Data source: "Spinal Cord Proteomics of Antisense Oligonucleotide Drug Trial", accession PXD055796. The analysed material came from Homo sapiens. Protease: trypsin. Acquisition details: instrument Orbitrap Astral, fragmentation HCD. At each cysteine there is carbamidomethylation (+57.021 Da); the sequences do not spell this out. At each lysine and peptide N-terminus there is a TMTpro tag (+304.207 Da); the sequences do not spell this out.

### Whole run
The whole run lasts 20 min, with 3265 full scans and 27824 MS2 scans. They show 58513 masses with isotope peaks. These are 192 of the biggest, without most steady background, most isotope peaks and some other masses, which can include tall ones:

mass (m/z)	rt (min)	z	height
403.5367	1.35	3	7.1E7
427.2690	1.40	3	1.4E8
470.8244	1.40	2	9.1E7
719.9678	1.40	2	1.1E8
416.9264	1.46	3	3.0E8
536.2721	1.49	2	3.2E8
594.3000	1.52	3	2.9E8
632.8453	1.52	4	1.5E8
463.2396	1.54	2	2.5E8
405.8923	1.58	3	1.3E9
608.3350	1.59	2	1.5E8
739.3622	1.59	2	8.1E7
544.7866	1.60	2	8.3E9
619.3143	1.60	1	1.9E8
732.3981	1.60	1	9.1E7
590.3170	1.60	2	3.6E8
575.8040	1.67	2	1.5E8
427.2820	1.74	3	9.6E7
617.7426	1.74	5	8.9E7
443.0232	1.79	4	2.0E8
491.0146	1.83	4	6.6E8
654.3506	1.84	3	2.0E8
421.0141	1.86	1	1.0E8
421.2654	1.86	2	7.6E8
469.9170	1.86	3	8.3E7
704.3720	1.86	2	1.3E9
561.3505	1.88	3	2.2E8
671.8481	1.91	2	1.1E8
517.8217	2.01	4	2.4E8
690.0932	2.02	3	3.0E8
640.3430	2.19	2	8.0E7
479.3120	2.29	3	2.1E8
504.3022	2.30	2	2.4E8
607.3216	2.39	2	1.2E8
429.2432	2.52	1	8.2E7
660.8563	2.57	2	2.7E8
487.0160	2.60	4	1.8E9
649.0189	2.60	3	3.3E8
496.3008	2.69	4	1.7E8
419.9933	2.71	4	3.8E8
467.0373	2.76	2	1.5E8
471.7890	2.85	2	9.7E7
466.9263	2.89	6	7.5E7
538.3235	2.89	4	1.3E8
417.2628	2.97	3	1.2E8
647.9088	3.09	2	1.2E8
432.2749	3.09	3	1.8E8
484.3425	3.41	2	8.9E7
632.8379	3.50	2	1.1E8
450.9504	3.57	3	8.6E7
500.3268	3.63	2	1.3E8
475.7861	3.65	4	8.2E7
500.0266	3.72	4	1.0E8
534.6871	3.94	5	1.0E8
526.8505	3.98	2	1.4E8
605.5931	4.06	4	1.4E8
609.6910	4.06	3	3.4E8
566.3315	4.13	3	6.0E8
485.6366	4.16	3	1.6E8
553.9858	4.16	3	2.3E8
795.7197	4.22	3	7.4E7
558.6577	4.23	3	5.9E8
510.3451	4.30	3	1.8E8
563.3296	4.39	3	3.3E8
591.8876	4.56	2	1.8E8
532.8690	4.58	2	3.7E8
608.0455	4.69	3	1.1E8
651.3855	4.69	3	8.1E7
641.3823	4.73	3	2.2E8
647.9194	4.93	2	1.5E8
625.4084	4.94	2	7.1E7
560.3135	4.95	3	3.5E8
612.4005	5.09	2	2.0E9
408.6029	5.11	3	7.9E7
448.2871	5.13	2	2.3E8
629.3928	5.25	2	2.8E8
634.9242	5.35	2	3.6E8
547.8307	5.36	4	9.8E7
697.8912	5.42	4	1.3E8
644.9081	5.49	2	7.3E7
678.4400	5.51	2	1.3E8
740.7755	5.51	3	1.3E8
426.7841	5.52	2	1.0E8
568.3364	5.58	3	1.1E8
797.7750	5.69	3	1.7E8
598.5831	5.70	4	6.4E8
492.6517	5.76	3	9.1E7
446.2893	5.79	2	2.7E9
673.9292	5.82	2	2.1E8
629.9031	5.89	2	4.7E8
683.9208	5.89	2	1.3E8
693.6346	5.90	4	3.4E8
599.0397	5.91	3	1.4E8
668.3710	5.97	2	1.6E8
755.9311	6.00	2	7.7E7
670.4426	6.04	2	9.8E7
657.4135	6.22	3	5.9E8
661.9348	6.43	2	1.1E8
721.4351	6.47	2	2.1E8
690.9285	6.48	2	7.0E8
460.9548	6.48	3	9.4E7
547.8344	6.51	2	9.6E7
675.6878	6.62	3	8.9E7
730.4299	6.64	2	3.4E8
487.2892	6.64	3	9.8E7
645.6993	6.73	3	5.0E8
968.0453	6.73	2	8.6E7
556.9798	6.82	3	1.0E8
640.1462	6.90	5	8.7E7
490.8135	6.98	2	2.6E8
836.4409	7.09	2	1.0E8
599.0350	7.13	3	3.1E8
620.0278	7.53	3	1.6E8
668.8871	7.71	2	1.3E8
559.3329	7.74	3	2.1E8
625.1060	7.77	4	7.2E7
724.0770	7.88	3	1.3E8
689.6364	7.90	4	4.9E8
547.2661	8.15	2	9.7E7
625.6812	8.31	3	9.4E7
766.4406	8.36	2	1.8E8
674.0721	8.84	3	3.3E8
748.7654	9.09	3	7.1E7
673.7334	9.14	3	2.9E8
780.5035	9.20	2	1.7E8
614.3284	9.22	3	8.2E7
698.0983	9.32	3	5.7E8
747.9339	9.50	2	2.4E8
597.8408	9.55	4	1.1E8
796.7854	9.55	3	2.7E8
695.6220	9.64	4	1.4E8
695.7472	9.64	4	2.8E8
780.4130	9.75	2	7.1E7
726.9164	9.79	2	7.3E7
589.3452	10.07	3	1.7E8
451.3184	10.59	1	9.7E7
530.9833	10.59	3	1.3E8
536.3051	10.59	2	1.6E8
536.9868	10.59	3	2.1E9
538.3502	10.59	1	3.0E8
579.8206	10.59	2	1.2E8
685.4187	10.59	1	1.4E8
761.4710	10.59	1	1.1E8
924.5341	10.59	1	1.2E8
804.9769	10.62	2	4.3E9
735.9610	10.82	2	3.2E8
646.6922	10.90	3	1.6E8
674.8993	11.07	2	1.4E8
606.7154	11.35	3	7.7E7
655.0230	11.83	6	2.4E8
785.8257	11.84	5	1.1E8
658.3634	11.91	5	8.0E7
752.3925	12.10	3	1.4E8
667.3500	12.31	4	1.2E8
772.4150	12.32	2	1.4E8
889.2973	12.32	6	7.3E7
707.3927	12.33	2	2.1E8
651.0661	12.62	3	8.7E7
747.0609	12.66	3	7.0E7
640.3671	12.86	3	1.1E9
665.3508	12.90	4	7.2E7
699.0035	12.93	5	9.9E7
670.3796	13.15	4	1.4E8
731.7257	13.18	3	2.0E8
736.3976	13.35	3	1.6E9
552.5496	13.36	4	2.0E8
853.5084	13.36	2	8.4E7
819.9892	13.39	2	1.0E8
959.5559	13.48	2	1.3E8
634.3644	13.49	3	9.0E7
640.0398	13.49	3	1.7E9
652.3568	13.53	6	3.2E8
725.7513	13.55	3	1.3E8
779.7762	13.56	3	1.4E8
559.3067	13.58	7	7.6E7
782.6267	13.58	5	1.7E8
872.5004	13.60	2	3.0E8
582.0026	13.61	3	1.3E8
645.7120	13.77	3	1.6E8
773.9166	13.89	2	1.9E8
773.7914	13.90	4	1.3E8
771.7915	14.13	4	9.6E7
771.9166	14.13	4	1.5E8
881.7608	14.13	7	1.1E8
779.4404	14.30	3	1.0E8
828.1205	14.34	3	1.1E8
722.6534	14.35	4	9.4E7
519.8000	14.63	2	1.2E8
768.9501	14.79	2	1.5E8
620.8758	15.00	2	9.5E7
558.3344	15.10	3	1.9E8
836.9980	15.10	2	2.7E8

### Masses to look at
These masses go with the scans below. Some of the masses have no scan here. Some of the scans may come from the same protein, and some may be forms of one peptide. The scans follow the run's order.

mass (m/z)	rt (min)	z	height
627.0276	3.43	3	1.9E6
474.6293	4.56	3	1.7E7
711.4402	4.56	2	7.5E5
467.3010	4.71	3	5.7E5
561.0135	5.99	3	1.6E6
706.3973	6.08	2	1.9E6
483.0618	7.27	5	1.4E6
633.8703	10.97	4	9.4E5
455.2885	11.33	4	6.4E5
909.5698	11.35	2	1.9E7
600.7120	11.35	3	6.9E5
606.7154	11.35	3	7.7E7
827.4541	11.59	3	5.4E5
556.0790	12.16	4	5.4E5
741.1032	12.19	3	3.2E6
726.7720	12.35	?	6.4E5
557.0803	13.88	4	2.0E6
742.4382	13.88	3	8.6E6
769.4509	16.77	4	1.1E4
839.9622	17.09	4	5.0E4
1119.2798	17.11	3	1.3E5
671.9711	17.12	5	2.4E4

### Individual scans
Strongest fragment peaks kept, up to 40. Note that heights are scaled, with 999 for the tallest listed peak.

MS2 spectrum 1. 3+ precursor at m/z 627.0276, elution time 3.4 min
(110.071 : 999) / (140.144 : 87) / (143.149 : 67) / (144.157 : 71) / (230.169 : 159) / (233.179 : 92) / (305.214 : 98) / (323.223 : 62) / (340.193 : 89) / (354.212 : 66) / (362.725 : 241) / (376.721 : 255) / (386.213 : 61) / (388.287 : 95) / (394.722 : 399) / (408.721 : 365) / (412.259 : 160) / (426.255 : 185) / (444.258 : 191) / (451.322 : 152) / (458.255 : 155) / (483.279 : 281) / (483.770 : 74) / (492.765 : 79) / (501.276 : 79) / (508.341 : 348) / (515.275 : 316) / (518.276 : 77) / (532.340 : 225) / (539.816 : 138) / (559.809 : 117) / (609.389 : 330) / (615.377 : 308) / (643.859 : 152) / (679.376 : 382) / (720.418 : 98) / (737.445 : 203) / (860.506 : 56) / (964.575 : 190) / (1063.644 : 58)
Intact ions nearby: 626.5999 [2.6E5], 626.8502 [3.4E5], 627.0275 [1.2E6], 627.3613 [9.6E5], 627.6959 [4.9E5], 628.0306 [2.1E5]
Candidate: LNM[Oxidation]HVNIQTGK
Confidence in the match: very high, 99%
Source protein: Amyloid beta precursor like protein 2 (APLP2, Q06481)
Matched peaks: {"imm H": 110.071, "tag ion": 305.214, "b4++": 408.721, "y1": 451.322, "b5++": 458.255, "y2": 508.341, "b6++": 515.275, "b2": 532.340, "y3": 609.389, "b3-CH4SO": 615.377, "b3": 679.376, "y4-NH3": 720.418, "y4": 737.445, "y6": 964.575, "y7": 1063.644}

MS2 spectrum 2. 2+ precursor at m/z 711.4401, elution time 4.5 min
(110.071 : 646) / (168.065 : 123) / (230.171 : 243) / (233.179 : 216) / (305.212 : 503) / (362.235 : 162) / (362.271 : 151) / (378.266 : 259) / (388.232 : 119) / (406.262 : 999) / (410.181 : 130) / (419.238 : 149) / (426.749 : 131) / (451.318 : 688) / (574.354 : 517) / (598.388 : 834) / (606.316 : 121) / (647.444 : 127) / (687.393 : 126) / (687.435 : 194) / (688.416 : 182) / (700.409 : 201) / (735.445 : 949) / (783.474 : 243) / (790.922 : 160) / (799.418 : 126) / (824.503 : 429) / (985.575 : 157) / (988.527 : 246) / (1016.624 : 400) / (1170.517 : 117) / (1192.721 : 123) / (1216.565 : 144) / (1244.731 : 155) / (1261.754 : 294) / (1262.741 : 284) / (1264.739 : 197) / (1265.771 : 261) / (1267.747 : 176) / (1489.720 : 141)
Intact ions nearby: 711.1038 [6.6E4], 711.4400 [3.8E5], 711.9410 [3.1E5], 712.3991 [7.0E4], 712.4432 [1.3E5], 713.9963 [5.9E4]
Candidate: TPALHFK
Confidence in the match: high, 95%
Source protein: Apolipoprotein B-100 (APOB, P04114)
Matched peaks: {"imm H": 110.071, "tag ion": 305.212, "a1": 378.266, "b1": 406.262, "internal PALH": 419.238, "y1": 451.318, "b3": 574.354, "y2": 598.388, "b4": 687.435, "y3": 735.445, "b5": 824.503, "y6": 1016.624}

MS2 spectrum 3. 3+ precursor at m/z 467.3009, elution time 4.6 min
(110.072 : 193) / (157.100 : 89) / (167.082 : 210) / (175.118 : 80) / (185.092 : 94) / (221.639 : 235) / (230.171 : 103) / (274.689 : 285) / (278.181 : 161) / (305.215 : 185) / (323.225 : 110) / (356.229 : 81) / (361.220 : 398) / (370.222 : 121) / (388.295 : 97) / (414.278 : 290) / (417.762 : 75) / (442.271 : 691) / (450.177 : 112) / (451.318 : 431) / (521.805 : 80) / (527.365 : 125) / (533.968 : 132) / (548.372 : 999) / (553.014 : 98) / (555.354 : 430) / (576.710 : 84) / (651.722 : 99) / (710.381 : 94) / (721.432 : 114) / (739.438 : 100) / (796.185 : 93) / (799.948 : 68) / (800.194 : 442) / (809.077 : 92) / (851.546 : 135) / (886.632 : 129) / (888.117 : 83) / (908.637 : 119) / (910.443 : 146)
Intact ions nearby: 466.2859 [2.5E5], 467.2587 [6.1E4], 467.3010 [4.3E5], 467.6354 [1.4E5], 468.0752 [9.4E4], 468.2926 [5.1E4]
Candidate: HLPSLPK
Confidence in the match: high, 95%
Source protein: Sorting nexin-24 (SNX24, Q9Y343)
Matched peaks: {"imm H": 110.072, "internal PS-H2O": 167.082, "internal PS": 185.092, "b1++": 221.639, "y2++": 274.689, "b2++": 278.181, "tag ion": 305.215, "b4-H2O++": 361.220, "b4++": 370.222, "a1": 414.278, "b5-H2O++": 417.762, "b1": 442.271, "y1": 451.318, "a2": 527.365, "y2": 548.372, "b2": 555.354, "b4-H2O": 721.432, "b4": 739.438}

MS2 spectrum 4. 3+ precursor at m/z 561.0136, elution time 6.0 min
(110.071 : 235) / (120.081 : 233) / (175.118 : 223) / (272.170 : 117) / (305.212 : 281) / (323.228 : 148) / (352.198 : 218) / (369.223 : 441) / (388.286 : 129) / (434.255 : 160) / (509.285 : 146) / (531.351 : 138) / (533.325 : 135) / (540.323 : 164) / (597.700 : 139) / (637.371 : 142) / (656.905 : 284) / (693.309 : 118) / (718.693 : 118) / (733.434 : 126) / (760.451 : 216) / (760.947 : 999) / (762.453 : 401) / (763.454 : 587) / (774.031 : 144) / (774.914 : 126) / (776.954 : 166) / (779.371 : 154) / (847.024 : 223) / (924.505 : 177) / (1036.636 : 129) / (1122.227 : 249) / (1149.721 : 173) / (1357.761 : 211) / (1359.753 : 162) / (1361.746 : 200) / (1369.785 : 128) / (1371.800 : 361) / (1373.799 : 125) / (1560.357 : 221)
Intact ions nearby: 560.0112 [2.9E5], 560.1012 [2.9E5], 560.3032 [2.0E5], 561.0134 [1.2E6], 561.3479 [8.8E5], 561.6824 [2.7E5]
Candidate: EVLSFKPPR
Confidence in the match: very high, 99%
Source protein: Mitogen-activated protein kinase 12 (MAPK12, P53778)
Matched peaks: {"imm F": 120.081, "y1": 175.118, "y2": 272.170, "tag ion": 305.212, "y3-NH3": 352.198, "y3": 369.223, "b1": 434.255, "b2": 533.325, "b6++": 656.905, "b4": 733.434}

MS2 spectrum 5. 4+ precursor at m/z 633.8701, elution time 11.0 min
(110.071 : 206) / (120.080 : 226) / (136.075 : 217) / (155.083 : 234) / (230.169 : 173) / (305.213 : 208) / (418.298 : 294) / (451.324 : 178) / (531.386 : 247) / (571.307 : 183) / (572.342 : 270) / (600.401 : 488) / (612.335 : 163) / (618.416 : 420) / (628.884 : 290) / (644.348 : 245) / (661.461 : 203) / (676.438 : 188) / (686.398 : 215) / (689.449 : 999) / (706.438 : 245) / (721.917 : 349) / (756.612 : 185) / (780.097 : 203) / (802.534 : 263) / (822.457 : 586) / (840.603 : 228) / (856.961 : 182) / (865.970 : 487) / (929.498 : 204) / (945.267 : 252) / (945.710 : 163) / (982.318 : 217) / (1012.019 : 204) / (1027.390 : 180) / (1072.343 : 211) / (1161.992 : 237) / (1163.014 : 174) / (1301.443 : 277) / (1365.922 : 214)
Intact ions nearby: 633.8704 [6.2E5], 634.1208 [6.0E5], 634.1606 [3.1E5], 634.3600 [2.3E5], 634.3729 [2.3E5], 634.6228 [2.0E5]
Candidate: IISALSGGSADLGGPRDPLK
Confidence in the match: very high, 99%
Source protein: NBAS subunit of NRZ tethering complex (NBAS, A2RRP1)
Matched peaks: {"tag ion": 305.213, "b1": 418.298, "y1": 451.324, "b2": 531.386, "y8++": 572.342, "b3-H2O": 600.401, "b3": 618.416, "y9++": 628.884, "y3": 661.461, "y10++": 686.398, "b4": 689.449, "y11++": 721.917, "b5": 802.534, "y14++": 822.457, "y15-H2O++": 856.961, "y15++": 865.970}

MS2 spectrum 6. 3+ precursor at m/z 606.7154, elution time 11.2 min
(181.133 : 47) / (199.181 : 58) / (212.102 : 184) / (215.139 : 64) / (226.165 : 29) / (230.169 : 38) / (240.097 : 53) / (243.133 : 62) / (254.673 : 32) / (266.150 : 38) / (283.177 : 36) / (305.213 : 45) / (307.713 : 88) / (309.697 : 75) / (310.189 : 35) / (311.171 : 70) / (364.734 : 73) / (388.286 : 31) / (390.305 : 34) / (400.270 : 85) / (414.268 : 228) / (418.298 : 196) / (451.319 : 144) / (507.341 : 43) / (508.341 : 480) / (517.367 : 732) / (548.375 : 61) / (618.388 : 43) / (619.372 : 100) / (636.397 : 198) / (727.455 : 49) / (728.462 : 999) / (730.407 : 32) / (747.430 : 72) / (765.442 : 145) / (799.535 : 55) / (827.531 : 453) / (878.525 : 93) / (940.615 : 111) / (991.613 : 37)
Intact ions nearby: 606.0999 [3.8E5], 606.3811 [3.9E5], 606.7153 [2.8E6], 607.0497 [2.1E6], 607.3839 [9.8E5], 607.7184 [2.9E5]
Candidate: IVPNVLLEQGK
Confidence in the match: very high, 99%
Source protein: Citrate synthase, mitochondrial (CS, O75390)
Matched peaks: {"internal PN": 212.102, "internal LE-CO": 215.139, "y1++": 226.165, "internal LE": 243.133, "y2++": 254.673, "tag ion": 305.213, "y3-NH3++": 310.189, "internal VPN": 311.171, "a1": 390.305, "b1": 418.298, "y1": 451.319, "y2": 508.341, "b2": 517.367, "y3-H2O": 618.388, "y3-NH3": 619.372, "y3": 636.397, "b4": 728.462, "y4-H2O": 747.430, "y4": 765.442, "a5": 799.535, "b5": 827.531, "y5": 878.525, "b6": 940.615, "y6": 991.613}

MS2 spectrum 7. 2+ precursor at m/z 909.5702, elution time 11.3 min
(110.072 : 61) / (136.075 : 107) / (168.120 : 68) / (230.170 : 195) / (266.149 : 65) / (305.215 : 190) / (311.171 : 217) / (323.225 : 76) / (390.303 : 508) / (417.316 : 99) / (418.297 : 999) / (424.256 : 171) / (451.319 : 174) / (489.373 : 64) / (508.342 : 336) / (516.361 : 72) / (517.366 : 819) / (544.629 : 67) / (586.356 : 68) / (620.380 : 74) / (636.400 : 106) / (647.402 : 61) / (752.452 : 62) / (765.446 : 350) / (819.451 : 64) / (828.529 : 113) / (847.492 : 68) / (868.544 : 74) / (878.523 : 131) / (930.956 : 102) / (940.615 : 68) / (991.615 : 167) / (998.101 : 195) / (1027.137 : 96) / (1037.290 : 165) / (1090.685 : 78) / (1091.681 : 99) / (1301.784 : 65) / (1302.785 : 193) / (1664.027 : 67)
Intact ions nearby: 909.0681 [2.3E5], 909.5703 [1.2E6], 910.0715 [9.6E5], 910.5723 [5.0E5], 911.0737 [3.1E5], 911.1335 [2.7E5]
Same neutral mass as scan 6, in a different charge state and at about the same time. The peaks in common include scan 6's b2, b6, y1, y2, y3, y4, y5 and y6.
Candidate: IVPNVLLEQGK
Confidence in the match: very high, 99%
Source protein: Citrate synthase, mitochondrial (CS, O75390)
Matched peaks: {"tag ion": 305.215, "internal VPN": 311.171, "a1": 390.303, "b1": 418.297, "internal PNVL": 424.256, "y1": 451.319, "a2": 489.373, "y2": 508.342, "b2": 517.366, "y3": 636.400, "y4": 765.446, "y5": 878.523, "b6": 940.615, "y6": 991.615, "y7": 1090.685, "y7 isotope": 1091.681, "y9": 1301.784}

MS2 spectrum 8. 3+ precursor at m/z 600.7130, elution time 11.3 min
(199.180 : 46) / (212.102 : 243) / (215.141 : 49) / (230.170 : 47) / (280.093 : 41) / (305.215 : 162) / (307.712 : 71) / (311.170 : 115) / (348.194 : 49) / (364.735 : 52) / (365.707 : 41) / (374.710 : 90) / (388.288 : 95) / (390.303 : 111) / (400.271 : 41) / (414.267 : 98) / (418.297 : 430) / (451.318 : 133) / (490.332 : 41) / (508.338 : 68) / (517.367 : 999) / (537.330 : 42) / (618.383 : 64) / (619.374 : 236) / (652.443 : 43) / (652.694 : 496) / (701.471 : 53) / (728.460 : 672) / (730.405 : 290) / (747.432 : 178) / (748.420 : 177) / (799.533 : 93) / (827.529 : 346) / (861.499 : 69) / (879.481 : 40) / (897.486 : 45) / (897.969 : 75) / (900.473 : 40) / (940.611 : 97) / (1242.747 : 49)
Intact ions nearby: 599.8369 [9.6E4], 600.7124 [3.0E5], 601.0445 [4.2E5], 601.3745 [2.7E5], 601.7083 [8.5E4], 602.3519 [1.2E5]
Compared with scan 6, the neutral mass is about 18.01 Da lighter. The peaks in common include that scan's b1, b2, b4, b5, b6, y1 and y2. Moved by the same mass: that scan's y4 to 747.432.
Candidate: IVPNVLLE[Dehydrated]QGK
Confidence in the match: high, 90%
Source protein: Citrate synthase, mitochondrial (CS, O75390)
Matched peaks: {"internal PN": 212.102, "tag ion": 305.215, "internal VPN": 311.170, "y4-NH3++": 365.707, "a1": 390.303, "b1": 418.297, "y1": 451.318, "y2-H2O": 490.332, "y2": 508.338, "b2": 517.367, "y3-H2O": 618.383, "y3-NH3": 619.374, "b4": 728.460, "y4-NH3": 730.405, "y4": 747.432, "a5": 799.533, "b5": 827.529, "b6": 940.611}

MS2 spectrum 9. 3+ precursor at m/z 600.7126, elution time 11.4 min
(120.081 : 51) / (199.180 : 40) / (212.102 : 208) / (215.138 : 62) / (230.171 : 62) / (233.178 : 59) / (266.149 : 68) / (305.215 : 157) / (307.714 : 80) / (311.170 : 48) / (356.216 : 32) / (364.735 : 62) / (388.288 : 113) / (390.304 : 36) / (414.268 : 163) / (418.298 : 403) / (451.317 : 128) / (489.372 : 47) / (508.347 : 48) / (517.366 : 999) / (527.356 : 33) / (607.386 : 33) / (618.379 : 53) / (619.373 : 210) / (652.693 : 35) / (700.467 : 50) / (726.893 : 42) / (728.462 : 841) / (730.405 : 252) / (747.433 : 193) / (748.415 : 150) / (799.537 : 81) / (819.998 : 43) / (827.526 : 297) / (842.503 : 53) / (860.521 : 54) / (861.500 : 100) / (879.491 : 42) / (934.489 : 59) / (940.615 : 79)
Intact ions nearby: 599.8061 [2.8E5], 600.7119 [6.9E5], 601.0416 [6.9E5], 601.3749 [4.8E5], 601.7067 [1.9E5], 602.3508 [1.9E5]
The same precursor as scan 8 and at about the same time. The peaks in common include that scan's b1, b2, b4, b5, b6, y1, y2 and y4.
Candidate: IVPNVLLE[Dehydrated]QGK
Confidence in the match: high, 90%
Source protein: Citrate synthase, mitochondrial (CS, O75390)
Matched peaks: {"internal PN": 212.102, "tag ion": 305.215, "internal VPN": 311.170, "a1": 390.304, "b1": 418.298, "y1": 451.317, "a2": 489.372, "y2": 508.347, "b2": 517.366, "y3-NH3": 619.373, "a4": 700.467, "b4": 728.462, "y4-NH3": 730.405, "y4": 747.433, "a5": 799.537, "b5": 827.526, "y5-H2O": 842.503, "y5": 860.521, "b6": 940.615}

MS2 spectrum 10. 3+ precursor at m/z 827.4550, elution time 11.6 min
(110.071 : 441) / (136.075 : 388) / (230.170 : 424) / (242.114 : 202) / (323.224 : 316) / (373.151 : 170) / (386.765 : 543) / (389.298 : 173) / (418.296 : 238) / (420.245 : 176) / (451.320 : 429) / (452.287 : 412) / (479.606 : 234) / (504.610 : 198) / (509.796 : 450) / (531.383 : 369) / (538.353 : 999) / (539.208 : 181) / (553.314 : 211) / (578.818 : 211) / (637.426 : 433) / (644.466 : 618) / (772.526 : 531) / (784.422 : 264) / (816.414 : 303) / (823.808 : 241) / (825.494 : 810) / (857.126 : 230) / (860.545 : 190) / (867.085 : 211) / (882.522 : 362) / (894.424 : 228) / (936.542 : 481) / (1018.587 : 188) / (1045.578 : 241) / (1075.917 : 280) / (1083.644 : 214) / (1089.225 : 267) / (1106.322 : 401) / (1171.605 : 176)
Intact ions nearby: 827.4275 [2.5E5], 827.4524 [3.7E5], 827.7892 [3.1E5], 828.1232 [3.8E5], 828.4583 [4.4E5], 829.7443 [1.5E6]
Candidate: LLLQMDSSATAYGSTVSK
Confidence in the match: very high, 99%
Source protein: Apolipoprotein B-100 (APOB, P04114)
Matched peaks: {"imm Y": 136.075, "b1": 418.296, "y1": 451.320, "b2": 531.383, "y2": 538.353, "y3": 637.426, "b3": 644.466, "b4": 772.526, "y5": 825.494, "y6": 882.522, "b6": 1018.587, "y7": 1045.578}

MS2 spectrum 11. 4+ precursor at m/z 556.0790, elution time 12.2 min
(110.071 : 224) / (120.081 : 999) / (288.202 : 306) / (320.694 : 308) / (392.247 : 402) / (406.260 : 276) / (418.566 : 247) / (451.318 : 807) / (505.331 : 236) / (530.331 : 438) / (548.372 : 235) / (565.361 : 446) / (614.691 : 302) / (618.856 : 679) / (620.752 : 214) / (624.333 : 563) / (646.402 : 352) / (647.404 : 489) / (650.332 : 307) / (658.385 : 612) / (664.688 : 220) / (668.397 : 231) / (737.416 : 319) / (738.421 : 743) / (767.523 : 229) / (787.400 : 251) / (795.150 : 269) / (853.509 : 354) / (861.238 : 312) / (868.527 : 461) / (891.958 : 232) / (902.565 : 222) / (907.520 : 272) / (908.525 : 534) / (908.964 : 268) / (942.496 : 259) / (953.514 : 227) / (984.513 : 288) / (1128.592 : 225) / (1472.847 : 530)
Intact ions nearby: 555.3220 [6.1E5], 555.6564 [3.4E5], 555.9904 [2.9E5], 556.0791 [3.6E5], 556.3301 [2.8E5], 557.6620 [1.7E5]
Candidate: SLAAALAQHSVPLQLELR
Confidence in the match: high, 90%
Source protein: Tumor necrosis factor receptor type 1-associated DEATH domain protein (TRADD, Q15628)
Matched peaks: {"imm H": 110.071, "y2": 288.202, "y5-H2O++": 320.694, "b1": 392.247, "b2": 505.331, "y4": 530.331, "a3": 548.372, "b10-H2O++": 618.856, "b4": 647.404, "y5": 658.385, "b11-H2O++": 668.397, "y7": 868.527, "b7": 902.565}

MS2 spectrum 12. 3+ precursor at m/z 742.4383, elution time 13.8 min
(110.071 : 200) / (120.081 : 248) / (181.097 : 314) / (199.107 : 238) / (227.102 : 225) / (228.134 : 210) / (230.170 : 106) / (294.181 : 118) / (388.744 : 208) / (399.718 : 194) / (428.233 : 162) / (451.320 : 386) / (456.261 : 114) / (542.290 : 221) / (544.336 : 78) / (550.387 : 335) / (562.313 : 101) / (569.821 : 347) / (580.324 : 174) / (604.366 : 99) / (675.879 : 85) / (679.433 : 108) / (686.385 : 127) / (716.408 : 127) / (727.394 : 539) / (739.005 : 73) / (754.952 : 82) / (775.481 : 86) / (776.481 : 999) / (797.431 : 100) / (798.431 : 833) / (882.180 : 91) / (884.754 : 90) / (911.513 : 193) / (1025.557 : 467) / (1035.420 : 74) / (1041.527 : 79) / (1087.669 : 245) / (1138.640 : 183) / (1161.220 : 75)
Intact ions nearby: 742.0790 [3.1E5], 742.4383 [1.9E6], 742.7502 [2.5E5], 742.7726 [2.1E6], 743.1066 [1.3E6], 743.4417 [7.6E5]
Candidate: TSSFALNLPTLPEVK
Confidence in the match: very high, 99%
Source protein: Apolipoprotein B-100 (APOB, P04114)
Matched peaks: {"imm F": 120.081, "internal PT-H2O": 181.097, "internal PT": 199.107, "internal PE": 227.102, "internal LN": 228.134, "y4++": 388.744, "y1": 451.320, "y7++": 544.336, "y2": 550.387, "b3-H2O": 562.313, "b3": 580.324, "y3": 679.433, "b4": 727.394, "y4": 776.481, "b5": 798.431, "b6": 911.513, "b7": 1025.557, "y7": 1087.669, "b8": 1138.640}

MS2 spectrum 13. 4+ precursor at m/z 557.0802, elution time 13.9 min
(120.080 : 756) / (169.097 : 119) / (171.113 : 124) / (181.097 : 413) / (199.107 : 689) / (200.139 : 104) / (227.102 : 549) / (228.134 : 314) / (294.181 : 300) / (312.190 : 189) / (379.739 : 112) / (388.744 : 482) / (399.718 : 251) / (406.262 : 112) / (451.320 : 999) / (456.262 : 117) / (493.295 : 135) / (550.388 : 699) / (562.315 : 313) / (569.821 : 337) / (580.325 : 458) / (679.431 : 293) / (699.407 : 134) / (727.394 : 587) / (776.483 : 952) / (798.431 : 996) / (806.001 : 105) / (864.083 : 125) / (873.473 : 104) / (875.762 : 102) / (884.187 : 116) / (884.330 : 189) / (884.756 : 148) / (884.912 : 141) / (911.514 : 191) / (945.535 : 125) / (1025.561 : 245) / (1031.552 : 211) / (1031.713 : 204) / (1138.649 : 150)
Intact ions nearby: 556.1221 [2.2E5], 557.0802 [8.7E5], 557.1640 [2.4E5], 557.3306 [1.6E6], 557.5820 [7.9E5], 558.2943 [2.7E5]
Same neutral mass as scan 12, in a different charge state and at about the same time. Recurring here: that scan's b6, b7, b8, y1, y2, y3, y4 and y4++.
Candidate: TSSFALNLPTLPEVK
Confidence in the match: very high, 99%
Source protein: Apolipoprotein B-100 (APOB, P04114)
Matched peaks: {"imm F": 120.080, "internal PT-CO": 171.113, "internal PT-H2O": 181.097, "internal PT": 199.107, "internal LN-CO": 200.139, "internal PE": 227.102, "internal LN": 228.134, "internal LPT-H2O": 294.181, "internal LPT": 312.190, "y4-H2O++": 379.739, "y4++": 388.744, "b1": 406.262, "y1": 451.320, "b2": 493.295, "y2": 550.388, "b3-H2O": 562.315, "b3": 580.325, "y3": 679.431, "b4": 727.394, "y4": 776.483, "b5": 798.431, "b6": 911.514, "b7": 1025.561, "b8": 1138.649}

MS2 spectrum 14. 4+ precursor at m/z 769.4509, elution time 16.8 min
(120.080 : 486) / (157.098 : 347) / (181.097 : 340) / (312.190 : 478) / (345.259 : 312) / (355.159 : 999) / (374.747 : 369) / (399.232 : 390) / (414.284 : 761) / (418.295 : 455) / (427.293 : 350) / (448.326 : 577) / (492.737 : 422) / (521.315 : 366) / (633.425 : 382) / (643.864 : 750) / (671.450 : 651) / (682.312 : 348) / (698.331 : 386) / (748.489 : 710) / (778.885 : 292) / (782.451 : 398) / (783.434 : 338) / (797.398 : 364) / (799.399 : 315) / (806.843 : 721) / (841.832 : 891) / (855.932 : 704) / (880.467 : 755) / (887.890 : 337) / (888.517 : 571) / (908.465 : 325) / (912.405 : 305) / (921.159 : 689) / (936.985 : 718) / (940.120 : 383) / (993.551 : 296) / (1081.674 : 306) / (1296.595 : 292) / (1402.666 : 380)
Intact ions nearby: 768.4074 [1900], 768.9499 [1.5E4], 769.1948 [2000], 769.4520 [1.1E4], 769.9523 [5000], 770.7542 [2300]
Candidate: IADFELPTIIVPEQTIEIPSIK
Confidence in the match: low, 60%
Source protein: Apolipoprotein B-100 (APOB, P04114), if the peptide is right
Matched peaks: {"imm F": 120.080, "y4++": 374.747, "b1": 418.295, "y3-H2O": 633.425, "y4": 748.489, "b5": 880.467, "b6": 993.551}

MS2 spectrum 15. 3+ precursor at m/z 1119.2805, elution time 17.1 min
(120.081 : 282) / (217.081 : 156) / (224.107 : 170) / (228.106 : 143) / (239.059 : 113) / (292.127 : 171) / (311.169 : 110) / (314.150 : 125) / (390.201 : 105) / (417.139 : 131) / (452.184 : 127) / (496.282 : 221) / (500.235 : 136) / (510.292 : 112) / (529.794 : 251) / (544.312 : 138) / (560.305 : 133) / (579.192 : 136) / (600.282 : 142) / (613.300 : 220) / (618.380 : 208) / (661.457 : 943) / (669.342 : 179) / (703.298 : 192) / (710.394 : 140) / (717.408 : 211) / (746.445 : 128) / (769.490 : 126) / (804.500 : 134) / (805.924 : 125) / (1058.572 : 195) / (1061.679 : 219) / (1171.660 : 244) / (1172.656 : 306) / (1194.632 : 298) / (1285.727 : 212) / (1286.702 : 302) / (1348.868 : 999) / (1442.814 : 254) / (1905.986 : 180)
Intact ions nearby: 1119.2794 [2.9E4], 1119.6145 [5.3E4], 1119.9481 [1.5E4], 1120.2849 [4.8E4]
Candidate: LEAAGGPSALNFDSPSSLFESLISPIK
Confidence in the match: high, 90%
Source protein: Ribosomal oxygenase 2 (RIOX2, Q8IUF8)
Matched peaks: {"imm F": 120.081, "internal LFE": 390.201, "b3": 618.380, "y3": 661.457, "b5": 746.445, "b9": 1058.572, "y7": 1061.679, "b10": 1171.660, "b10 isotope": 1172.656, "b11": 1285.727, "b17": 1905.986}

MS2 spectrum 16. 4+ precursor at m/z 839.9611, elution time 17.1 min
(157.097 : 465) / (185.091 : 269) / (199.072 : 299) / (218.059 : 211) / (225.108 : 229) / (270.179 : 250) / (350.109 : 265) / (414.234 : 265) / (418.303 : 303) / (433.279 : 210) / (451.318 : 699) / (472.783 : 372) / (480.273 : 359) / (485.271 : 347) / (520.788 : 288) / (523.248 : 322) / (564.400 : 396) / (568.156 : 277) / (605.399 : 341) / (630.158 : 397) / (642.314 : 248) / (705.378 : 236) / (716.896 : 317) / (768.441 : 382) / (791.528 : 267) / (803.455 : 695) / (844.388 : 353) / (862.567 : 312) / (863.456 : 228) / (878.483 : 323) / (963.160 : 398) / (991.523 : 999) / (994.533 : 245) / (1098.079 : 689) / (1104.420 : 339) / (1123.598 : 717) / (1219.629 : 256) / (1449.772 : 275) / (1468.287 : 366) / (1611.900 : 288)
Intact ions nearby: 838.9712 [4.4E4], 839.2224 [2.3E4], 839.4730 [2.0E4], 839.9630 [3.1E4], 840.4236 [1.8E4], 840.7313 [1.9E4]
Candidate: LEAAGGPSALNFDSPSSLFESLISPIK at M+1
Confidence in the match: low, 60%
Source protein: Ribosomal oxygenase 2 (RIOX2, Q8IUF8), if the peptide is right
Matched peaks: {"b1": 418.303, "y1": 451.318, "y2": 564.400, "b6": 803.455}

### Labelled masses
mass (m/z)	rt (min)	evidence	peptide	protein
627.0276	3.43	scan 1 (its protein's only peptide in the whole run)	LNM[Oxidation]HVNIQTGK	APLP2 (rests on one peptide)
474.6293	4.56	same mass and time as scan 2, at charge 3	TPALHFK	APOB
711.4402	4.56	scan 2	TPALHFK	APOB
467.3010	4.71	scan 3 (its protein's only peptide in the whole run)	HLPSLPK	SNX24 (rests on one peptide)
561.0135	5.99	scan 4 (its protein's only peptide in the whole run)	EVLSFKPPR	MAPK12 (rests on one peptide)
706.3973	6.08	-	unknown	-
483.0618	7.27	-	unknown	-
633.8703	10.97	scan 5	IISALSGGSADLGGPRDPLK	NBAS
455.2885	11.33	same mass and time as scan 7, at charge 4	IVPNVLLEQGK	CS
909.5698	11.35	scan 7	IVPNVLLEQGK	CS
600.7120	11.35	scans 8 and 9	IVPNVLLE[Dehydrated]QGK	CS
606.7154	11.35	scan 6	IVPNVLLEQGK	CS
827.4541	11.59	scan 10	LLLQMDSSATAYGSTVSK	APOB
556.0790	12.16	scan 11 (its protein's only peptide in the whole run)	SLAAALAQHSVPLQLELR	TRADD (rests on one peptide)
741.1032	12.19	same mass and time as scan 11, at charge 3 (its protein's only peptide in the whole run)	SLAAALAQHSVPLQLELR	TRADD (rests on one peptide)
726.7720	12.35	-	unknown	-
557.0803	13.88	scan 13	TSSFALNLPTLPEVK	APOB
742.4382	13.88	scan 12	TSSFALNLPTLPEVK	APOB
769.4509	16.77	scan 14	IADFELPTIIVPEQTIEIPSIK (uncertain)	APOB, if the peptide is right
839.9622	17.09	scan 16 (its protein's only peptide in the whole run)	LEAAGGPSALNFDSPSSLFESLISPIK at M+1 (uncertain)	RIOX2, if the peptide is right (rests on one peptide)
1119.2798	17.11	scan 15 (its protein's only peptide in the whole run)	LEAAGGPSALNFDSPSSLFESLISPIK	RIOX2 (rests on one peptide)
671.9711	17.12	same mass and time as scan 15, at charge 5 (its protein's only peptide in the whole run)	LEAAGGPSALNFDSPSSLFESLISPIK	RIOX2 (rests on one peptide)

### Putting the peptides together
- Scans 2, 10, 12 and 13: 3 peptides of Apolipoprotein B-100 (APOB, P04114). These scans cover residues 1146-1163, 1318-1324 and 3776-3790 of its 4563 residues. Scan 14 may belong here too.